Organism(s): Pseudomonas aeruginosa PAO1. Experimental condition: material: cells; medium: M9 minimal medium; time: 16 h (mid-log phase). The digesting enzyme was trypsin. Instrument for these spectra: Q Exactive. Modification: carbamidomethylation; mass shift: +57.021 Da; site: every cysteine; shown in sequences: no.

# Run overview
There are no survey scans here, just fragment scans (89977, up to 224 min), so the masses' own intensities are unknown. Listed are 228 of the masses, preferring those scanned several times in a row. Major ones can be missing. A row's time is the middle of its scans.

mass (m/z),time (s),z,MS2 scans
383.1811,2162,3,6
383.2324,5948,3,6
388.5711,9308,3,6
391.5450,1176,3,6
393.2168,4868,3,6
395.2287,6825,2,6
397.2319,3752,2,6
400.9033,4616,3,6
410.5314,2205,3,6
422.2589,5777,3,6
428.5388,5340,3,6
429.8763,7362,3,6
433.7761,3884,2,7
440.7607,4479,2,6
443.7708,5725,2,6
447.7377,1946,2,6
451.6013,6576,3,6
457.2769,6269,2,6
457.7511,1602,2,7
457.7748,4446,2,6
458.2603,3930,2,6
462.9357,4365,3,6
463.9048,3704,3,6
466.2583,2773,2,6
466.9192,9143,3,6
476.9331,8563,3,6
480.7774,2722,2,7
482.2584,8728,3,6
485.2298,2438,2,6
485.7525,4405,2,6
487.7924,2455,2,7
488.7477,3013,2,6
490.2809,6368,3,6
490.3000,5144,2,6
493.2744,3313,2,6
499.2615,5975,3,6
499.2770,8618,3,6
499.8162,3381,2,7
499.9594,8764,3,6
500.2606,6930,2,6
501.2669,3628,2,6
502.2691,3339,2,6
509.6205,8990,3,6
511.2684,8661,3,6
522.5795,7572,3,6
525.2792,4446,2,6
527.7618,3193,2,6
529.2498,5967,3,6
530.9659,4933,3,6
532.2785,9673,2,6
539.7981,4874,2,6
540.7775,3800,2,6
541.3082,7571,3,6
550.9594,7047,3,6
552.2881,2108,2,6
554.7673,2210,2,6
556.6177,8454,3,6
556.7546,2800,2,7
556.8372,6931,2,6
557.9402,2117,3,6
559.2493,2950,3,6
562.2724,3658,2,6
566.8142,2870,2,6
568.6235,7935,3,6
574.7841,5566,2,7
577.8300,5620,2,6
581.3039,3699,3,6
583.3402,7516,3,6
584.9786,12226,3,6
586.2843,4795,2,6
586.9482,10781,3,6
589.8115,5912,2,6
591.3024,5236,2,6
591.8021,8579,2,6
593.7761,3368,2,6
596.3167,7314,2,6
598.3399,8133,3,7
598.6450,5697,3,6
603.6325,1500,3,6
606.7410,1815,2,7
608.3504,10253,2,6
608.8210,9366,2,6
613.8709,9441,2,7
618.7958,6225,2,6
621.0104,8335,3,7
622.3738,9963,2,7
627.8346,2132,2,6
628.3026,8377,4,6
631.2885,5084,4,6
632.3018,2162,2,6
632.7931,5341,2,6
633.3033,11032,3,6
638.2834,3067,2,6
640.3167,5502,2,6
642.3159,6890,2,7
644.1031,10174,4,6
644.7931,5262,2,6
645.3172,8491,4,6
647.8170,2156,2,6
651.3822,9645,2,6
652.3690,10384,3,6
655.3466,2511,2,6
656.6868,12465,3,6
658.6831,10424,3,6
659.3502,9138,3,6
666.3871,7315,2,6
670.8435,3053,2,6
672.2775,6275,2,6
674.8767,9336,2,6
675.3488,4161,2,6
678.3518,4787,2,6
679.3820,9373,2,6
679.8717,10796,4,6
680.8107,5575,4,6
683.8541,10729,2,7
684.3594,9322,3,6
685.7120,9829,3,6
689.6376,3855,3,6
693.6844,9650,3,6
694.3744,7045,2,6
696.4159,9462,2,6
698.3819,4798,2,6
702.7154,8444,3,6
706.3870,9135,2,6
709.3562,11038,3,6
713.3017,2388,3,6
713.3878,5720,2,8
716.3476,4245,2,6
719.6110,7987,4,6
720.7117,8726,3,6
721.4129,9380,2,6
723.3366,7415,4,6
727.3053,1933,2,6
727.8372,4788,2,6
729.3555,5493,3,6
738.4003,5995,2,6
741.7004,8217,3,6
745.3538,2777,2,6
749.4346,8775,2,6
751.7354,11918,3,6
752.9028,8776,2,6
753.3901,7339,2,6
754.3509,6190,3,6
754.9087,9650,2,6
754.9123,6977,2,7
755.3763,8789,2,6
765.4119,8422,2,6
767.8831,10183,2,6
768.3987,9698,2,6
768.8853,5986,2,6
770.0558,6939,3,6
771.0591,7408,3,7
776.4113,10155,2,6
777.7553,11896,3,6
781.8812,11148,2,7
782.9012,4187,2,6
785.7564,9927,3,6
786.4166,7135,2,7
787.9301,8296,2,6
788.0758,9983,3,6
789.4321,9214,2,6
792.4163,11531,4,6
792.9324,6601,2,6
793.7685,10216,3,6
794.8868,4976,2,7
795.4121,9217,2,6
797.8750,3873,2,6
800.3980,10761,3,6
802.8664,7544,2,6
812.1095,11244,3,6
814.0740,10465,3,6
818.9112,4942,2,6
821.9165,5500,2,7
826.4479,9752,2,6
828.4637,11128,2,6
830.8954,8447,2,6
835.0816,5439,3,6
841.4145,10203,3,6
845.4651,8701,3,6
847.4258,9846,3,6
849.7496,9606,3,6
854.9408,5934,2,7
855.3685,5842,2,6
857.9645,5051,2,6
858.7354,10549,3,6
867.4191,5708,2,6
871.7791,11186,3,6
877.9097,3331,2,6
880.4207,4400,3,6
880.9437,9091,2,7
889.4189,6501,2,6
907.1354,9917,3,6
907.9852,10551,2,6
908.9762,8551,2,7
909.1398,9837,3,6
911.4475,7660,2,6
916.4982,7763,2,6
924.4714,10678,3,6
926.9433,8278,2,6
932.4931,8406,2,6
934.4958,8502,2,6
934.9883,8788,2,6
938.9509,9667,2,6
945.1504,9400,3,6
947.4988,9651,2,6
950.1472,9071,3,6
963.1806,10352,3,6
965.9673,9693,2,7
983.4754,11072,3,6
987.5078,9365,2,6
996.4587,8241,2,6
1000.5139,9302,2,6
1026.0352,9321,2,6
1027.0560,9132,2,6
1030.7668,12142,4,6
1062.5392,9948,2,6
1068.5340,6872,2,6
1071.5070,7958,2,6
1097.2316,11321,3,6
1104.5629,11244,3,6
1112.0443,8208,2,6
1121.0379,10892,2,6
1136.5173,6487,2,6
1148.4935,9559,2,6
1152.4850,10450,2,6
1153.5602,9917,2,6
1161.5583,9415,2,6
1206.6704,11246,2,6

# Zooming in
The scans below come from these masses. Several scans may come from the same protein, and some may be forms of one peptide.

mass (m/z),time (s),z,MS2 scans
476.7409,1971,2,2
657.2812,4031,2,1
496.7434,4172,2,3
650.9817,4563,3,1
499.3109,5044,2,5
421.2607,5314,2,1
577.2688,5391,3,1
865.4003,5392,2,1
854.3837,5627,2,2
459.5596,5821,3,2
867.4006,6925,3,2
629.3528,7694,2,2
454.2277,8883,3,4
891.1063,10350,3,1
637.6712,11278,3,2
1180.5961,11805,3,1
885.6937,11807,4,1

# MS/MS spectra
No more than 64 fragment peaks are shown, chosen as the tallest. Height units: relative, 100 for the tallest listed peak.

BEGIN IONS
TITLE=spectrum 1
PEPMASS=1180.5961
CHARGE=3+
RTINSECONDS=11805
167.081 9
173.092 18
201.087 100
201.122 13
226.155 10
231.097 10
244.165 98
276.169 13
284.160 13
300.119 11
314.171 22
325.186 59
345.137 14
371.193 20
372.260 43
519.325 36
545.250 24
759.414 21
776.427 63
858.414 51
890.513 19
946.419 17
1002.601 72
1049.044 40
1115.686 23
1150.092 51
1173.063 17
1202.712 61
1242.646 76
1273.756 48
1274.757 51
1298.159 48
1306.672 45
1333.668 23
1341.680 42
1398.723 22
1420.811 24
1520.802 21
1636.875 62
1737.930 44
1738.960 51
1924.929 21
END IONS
Peak annotations:
* 173.092 = a2
* 201.087 = b2
* 201.122 = internal LS
* 226.155 = y2-H2O
* 231.097 = internal TE
* 244.165 = y2
* 276.169 = internal FK
* 314.171 = b3
* 345.137 = internal TEN
* 371.193 = internal LQE
* 372.260 = y3
* 519.325 = y4
* 759.414 = y6-NH3
* 776.427 = y6
* 858.414 = b8
* 1002.601 = y8
* 1115.686 = y9
* 1202.712 = y10
* 1273.756 = y11
* 1274.757 = y11 isotope
* 1341.680 = y24++
* 1420.811 = y12
* 1636.875 = y14
* 1737.930 = y15
Leading candidate: AELSTENLAQGQTTTEQTSEFASLLLQEFKPK - 0.90
Source protein: Type VI secretion system sheath protein TssC1 (tssC1, Q9I748)

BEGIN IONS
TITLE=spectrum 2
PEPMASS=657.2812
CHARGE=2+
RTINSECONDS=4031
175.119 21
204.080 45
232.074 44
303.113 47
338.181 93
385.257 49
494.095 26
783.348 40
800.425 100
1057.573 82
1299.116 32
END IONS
Peak annotations:
* 175.119 = y1
* 204.080 = a2
* 232.074 = b2
* 303.113 = b3
* 338.181 = y2
* 783.348 = y6
Leading candidate: CAAEVCAVDYR - 0.99
Source protein: Probable esterase/deacetylase (PA2098, Q9I217)

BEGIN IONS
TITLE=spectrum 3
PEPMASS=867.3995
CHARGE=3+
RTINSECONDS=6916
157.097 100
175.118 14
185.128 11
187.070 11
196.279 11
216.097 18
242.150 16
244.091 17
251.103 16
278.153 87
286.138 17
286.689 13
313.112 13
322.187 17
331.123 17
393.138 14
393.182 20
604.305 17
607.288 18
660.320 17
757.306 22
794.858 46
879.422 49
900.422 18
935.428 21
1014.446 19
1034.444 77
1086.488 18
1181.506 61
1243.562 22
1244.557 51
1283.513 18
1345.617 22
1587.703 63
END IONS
Peak annotations:
* 157.097 = b2
* 187.070 = internal GE
* 244.091 = internal GGE
* 278.153 = y2
* 286.138 = b3
* 331.123 = internal ESGG
* 393.182 = y3
* 879.422 = y17++
* 900.422 = b10
* 1034.444 = y10
* 1181.506 = y11
* 1587.703 = y15
Leading candidate: GVESGGEVQGLPAHTFPTDDGGVDMK - 0.90
Source protein: Type VI secretion system sheath protein TssC1 (tssC1, Q9I748)

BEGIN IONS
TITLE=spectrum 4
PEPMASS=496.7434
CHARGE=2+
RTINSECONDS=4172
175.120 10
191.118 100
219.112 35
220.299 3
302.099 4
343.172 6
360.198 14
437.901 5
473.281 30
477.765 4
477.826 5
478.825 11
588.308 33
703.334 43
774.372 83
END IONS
Peak annotations:
* 175.120 = y1
* 191.118 = a2
* 219.112 = b2
* 302.099 = internal ADD
* 343.172 = y3-NH3
* 360.198 = y3
* 473.281 = y4
* 588.308 = y5
* 703.334 = y6
* 774.372 = y7
Leading candidate: AFADDLNAR - 0.99
Source protein: Membrane protein FxsA (PA4387, Q9HW17)

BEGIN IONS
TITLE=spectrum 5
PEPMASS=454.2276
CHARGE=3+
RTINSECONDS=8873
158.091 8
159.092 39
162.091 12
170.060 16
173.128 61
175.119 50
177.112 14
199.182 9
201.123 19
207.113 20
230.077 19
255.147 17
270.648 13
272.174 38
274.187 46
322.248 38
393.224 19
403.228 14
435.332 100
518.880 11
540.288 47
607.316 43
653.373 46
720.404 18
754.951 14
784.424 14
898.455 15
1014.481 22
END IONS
Peak annotations:
* 158.091 = y1-NH3
* 175.119 = y1
* 207.113 = a2
* 270.648 = y4++
* 274.187 = y2
* 403.228 = y3
* 540.288 = y4
* 653.373 = y5
* 898.455 = y7
Leading candidate: FSIDNMLHEVR - 0.99
Source protein: Polyamine aminopropyltransferase 1 (speE1, Q9X6R0)

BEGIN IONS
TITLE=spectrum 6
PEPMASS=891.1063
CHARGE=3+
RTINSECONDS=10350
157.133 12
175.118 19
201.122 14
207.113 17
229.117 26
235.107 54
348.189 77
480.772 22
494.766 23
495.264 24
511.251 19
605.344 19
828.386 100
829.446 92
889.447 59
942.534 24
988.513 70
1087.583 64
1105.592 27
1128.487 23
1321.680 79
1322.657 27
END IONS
Peak annotations:
* 201.122 = internal EV-CO
* 229.117 = internal EV
* 348.189 = y3
* 494.766 = b10++
* 495.264 = b10++ isotope
* 511.251 = y4
* 828.386 = y7
* 889.447 = b9
* 988.513 = b10
* 1087.583 = b11
* 1128.487 = y10
Leading candidate: AQHPLAAAEVVVEEVEGNPGYYNSK - 0.90
Source protein: Type VI secretion system sheath protein TssC1 (tssC1, Q9I748)

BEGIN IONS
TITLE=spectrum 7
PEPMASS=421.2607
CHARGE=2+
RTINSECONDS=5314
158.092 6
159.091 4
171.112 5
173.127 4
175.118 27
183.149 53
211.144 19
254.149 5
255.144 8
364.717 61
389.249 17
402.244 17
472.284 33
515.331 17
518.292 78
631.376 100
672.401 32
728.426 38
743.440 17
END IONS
Peak annotations:
* 158.092 = y1-NH3
* 175.118 = y1
* 183.149 = a2
* 211.144 = b2
* 364.717 = y6++
* 389.249 = y3
* 518.292 = y4
* 631.376 = y5
* 728.426 = y6
Leading candidate: LPLETLR - 0.99
Source protein: Polyamine aminopropyltransferase 1 (speE1, Q9X6R0)

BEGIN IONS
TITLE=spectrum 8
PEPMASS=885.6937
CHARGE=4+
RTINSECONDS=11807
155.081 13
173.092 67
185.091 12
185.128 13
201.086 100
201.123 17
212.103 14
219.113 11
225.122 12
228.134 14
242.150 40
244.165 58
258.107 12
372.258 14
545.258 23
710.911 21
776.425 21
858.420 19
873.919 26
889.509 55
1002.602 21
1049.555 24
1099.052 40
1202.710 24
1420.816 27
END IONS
The same neutral mass as scan 1, at another charge and at about the same time. Shared peaks include that scan's b2, b8, y2, y3, y6, y8, y10 and y12.
Peak annotations:
* 173.092 = a2
* 185.128 = internal LA
* 201.086 = b2
* 201.123 = internal LS
* 219.113 = internal FA
* 228.134 = internal NL
* 242.150 = internal LQ
* 244.165 = y2
* 258.107 = internal EQ
* 372.258 = y3
* 710.911 = y12++
* 776.425 = y6
* 858.420 = b8
* 889.509 = y7
* 1002.602 = y8
* 1099.052 = y19++
* 1202.710 = y10
* 1420.816 = y12
Leading candidate: AELSTENLAQGQTTTEQTSEFASLLLQEFKPK - 0.90
Source protein: Type VI secretion system sheath protein TssC1 (tssC1, Q9I748)

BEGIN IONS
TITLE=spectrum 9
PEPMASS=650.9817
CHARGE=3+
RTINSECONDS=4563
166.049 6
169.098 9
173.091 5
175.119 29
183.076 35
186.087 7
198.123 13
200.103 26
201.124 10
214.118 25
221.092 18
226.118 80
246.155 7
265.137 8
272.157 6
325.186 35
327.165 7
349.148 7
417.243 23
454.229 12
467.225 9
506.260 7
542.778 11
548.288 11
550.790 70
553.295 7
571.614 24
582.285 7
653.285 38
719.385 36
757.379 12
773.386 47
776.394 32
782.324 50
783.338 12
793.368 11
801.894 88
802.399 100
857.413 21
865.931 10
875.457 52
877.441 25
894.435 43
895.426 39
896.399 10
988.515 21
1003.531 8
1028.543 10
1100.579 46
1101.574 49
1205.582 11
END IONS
Peak annotations:
* 175.119 = y1
* 221.092 = b2
* 349.148 = b3
* 467.225 = y3
* 553.295 = internal PNVIE
* 653.285 = y5
* 773.386 = y13++
* 782.324 = y6
* 793.368 = y14-NH3++
* 801.894 = y14++
* 802.399 = y14++ isotope
* 857.413 = y15-NH3++
* 865.931 = y15++
* 894.435 = y16++
* 895.426 = y7
* 1205.582 = y10
Leading candidate: YGQGPSRPNVIEGEYER - 0.99
Source protein: Membrane protein FxsA (PA4387, Q9HW17)
Probably mixed in: AQPQVEVMGNVK [z=2] - b2 200.103, y4 417.243, y5 548.288, y7 776.394, y10 1100.579

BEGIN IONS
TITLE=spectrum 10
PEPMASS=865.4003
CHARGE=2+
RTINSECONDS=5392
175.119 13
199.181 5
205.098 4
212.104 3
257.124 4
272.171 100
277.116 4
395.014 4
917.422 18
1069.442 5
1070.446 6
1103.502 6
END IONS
Peak annotations:
* 175.119 = y1
* 212.104 = internal PN
* 257.124 = internal QGA
* 272.171 = y2
* 277.116 = b2
Leading candidate: EFLPNHSQGAFDDPR - 0.60
Source protein: Polyamine aminopropyltransferase 1 (speE1, Q9X6R0), if the peptide is right

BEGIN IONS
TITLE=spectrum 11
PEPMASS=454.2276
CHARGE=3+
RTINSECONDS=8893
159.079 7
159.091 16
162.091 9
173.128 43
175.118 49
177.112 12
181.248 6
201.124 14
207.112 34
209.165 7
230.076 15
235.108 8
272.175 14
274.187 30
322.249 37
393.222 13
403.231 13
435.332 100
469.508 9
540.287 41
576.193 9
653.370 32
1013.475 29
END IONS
The same precursor as scan 5 and at about the same time. Recurring here: that scan's y1, y2, y3, y4 and y5.
Peak annotations:
* 173.128 = internal SI-CO
* 175.118 = y1
* 201.124 = internal SI
* 207.112 = a2
* 230.076 = internal DN
* 235.108 = b2
* 274.187 = y2
* 403.231 = y3
* 540.287 = y4
* 653.370 = y5
* 1013.475 = y8
Leading candidate: FSIDNMLHEVR - 0.99
Source protein: Polyamine aminopropyltransferase 1 (speE1, Q9X6R0)

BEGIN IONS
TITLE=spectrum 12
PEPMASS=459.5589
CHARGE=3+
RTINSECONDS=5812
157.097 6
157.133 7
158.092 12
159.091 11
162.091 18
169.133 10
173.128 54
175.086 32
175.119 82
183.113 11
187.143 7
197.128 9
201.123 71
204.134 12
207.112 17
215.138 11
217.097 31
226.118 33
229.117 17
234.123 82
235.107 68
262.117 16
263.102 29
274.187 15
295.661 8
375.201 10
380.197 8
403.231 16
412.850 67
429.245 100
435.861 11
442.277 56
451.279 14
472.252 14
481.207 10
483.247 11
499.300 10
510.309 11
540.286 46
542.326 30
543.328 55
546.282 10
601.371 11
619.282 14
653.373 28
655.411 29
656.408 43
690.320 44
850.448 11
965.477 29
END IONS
Against scan 5, this peptide measures about 15.99 Da heavier. Shared peaks include scan 5's y1, y2, y3, y4 and y5.
Peak annotations:
* 158.092 = y1-NH3
* 175.119 = y1
* 207.112 = a2
* 217.097 = b2-H2O
* 235.107 = b2
* 274.187 = y2
* 403.231 = y3
* 540.286 = y4
* 653.373 = y5
* 850.448 = y7-CH4SO
* 965.477 = y8-CH4SO
Leading candidate: FSIDNM[Oxidation]LHEVR - 0.99
Source protein: Polyamine aminopropyltransferase 1 (speE1, Q9X6R0)

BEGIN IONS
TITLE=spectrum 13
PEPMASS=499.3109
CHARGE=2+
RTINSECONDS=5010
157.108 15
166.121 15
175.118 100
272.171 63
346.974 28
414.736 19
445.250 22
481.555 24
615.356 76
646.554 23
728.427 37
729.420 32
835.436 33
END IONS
Peak annotations:
* 157.108 = y1-H2O
* 175.118 = y1
* 728.427 = y6
Leading candidate: RLPLETLR - 0.90
Source protein: Polyamine aminopropyltransferase 1 (speE1, Q9X6R0)

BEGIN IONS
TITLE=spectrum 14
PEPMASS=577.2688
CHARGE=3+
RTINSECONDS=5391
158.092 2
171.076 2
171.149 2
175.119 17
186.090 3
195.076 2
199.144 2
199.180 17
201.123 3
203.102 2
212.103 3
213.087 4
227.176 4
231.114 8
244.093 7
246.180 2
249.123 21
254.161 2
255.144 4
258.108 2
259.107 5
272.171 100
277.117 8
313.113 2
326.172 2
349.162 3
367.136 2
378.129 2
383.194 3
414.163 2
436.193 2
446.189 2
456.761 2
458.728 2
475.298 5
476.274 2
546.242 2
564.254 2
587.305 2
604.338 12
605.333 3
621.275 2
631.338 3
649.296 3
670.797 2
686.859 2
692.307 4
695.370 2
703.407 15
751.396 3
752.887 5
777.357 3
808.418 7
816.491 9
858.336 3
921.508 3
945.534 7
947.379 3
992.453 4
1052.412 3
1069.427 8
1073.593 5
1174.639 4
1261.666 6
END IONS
Peak annotations:
* 158.092 = y1-NH3
* 175.119 = y1
* 212.103 = internal PN
* 213.087 = internal DP
* 249.123 = a2
* 254.161 = y2-H2O
* 255.144 = y2-NH3
* 259.107 = b2-H2O
* 272.171 = y2
* 277.117 = b2
* 349.162 = internal PNH
* 378.129 = internal FDD
* 436.193 = internal PNHS
* 564.254 = internal PNHSQ
* 621.275 = internal PNHSQG
* 649.296 = y5
* 670.797 = y12++
* 777.357 = y7
* 992.453 = y9
Leading candidate: EFLPNHSQGAFDDPR - 0.99
Source protein: Polyamine aminopropyltransferase 1 (speE1, Q9X6R0)
Probably mixed in: LIDQSTQEIVETAKR [z=3] - b2 227.176, y4 475.298, y5 604.338, y6 703.407, y7 816.491, y8 945.534, y9 1073.593, y10 1174.639, y11 1261.666

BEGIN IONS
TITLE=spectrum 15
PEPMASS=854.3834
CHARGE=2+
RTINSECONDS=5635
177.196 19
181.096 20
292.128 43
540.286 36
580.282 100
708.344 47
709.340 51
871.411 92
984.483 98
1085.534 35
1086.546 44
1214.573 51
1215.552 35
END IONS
Peak annotations:
* 292.128 = internal YQ
* 580.282 = y5
* 708.344 = y6
* 871.411 = y7
* 984.483 = y8
* 1085.534 = y9
* 1086.546 = y9 isotope
* 1214.573 = y10
Leading candidate: SDYQETLYQGYGQR - 0.90
Source protein: Polyamine aminopropyltransferase 1 (speE1, Q9X6R0)

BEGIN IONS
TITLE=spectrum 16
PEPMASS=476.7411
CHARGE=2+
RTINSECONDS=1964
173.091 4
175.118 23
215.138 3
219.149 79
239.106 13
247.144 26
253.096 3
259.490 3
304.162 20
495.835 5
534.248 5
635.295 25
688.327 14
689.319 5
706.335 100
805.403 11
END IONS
Peak annotations:
* 173.091 = internal AT
* 175.118 = y1
* 219.149 = a2
* 247.144 = b2
* 304.162 = y2
* 534.248 = y4
* 635.295 = y5
* 688.327 = y6-H2O
* 706.335 = y6
* 805.403 = y7
Leading candidate: FVATTEER - 0.99
Source protein: Polyamine aminopropyltransferase 1 (speE1, Q9X6R0)

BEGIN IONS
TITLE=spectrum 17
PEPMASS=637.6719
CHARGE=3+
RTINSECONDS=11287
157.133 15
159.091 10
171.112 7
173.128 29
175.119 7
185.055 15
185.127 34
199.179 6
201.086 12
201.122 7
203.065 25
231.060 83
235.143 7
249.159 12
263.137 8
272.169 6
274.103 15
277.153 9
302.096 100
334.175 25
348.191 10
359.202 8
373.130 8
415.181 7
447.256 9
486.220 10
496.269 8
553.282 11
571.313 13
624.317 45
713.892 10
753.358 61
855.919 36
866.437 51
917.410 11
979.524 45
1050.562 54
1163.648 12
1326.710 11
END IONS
Peak annotations:
* 157.133 = internal AL-CO
* 171.112 = internal AV
* 175.119 = y1
* 185.127 = internal AL
* 201.086 = internal EA
* 203.065 = a2
* 231.060 = b2
* 235.143 = internal VY-CO
* 249.159 = internal YL-CO
* 263.137 = internal VY
* 272.169 = y2
* 274.103 = a3
* 277.153 = internal YL
* 302.096 = b3
* 334.175 = internal AVY
* 348.191 = internal YLA
* 359.202 = y3
* 415.181 = b4
* 447.256 = internal LAVY
* 486.220 = b5
* 553.282 = y5
* 624.317 = y6
* 753.358 = y7
* 866.437 = y8
* 979.524 = y9
* 1050.562 = y10
* 1163.648 = y11
* 1326.710 = y12
Leading candidate: DDALAVYLALLEAGHSPR - 0.99
Source protein: Probable esterase/deacetylase (PA2098, Q9I217)

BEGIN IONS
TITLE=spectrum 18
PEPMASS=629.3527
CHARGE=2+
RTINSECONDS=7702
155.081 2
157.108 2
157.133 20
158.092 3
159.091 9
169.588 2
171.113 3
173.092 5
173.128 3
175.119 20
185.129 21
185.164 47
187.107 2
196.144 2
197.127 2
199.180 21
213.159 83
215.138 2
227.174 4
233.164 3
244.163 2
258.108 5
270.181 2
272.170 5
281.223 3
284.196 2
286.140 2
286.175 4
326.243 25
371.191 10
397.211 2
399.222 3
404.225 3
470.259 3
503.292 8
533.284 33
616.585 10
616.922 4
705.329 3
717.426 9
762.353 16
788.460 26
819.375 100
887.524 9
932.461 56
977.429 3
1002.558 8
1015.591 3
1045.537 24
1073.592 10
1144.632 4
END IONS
Peak annotations:
* 157.108 = y1-H2O
* 158.092 = y1-NH3
* 171.113 = internal IG
* 175.119 = y1
* 185.164 = a2
* 199.180 = internal LI-CO
* 213.159 = b2
* 227.174 = internal LI
* 284.196 = internal IIG
* 326.243 = b3
* 533.284 = y5
* 705.329 = y7
* 762.353 = y8
* 819.375 = y9
* 932.461 = y10
* 1045.537 = y11
Leading candidate: VLIIGGGDGGMLR - 0.99
Source protein: Polyamine aminopropyltransferase 1 (speE1, Q9X6R0)

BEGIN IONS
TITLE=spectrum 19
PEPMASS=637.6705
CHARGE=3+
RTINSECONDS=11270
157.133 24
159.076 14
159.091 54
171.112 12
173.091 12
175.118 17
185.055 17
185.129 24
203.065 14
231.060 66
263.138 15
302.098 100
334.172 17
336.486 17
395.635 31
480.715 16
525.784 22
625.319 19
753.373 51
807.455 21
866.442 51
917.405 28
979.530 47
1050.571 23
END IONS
Same precursor as scan 17 and at about the same time. Recurring here: that scan's b2, b3, y1, y7, y8, y9 and y10.
Peak annotations:
* 157.133 = internal AL-CO
* 171.112 = internal AV
* 175.118 = y1
* 185.129 = internal AL
* 203.065 = a2
* 231.060 = b2
* 263.138 = internal VY
* 302.098 = b3
* 525.784 = y10++
* 753.373 = y7
* 866.442 = y8
* 979.530 = y9
* 1050.571 = y10
Leading candidate: DDALAVYLALLEAGHSPR - 0.90
Source protein: Probable esterase/deacetylase (PA2098, Q9I217)

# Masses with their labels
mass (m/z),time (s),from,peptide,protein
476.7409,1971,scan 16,FVATTEER,speE1
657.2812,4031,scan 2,CAAEVCAVDYR,Probable esterase/deacetylase (Q9I217)
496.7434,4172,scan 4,AFADDLNAR,Membrane protein FxsA (Q9HW17)
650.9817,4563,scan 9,YGQGPSRPNVIEGEYER,Membrane protein FxsA (Q9HW17)
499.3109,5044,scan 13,RLPLETLR,speE1
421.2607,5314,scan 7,LPLETLR,speE1
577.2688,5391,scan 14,EFLPNHSQGAFDDPR,speE1
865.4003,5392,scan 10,EFLPNHSQGAFDDPR (uncertain),"speE1, if the peptide is right"
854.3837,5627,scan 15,SDYQETLYQGYGQR,speE1
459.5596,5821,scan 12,FSIDNM[Oxidation]LHEVR,speE1
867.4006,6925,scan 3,GVESGGEVQGLPAHTFPTDDGGVDMK,tssC1
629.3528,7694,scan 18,VLIIGGGDGGMLR,speE1
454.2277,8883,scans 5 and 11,FSIDNMLHEVR,speE1
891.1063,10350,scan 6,AQHPLAAAEVVVEEVEGNPGYYNSK,tssC1
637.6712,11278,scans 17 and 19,DDALAVYLALLEAGHSPR,Probable esterase/deacetylase (Q9I217)
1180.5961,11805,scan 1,AELSTENLAQGQTTTEQTSEFASLLLQEFKPK,tssC1
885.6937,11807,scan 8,AELSTENLAQGQTTTEQTSEFASLLLQEFKPK,tssC1

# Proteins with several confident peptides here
- Scans 1, 3, 6 and 8: 3 peptides of Type VI secretion system sheath protein TssC1 (tssC1, Q9I748). These scans cover residues 2-33, 305-330 and 446-470 of its 498 residues.
- Scans 2, 17 and 19: 2 peptides of Probable esterase/deacetylase (PA2098, Q9I217). These scans cover residues 103-113 and 125-142 of its 309 residues.
- Scans 4 and 9: 2 peptides of Membrane protein FxsA (PA4387, Q9HW17). These scans cover residues 124-149 of its 155 residues.
- Scans 5, 7, 11, 12, 13, 14, 15, 16 and 18: 7 peptides of Polyamine aminopropyltransferase 1 (speE1, Q9X6R0). These scans cover residues 2-26, 78-90, 116-130, 141-148 and 241-248 of its 286 residues. Scan 10 may belong here too.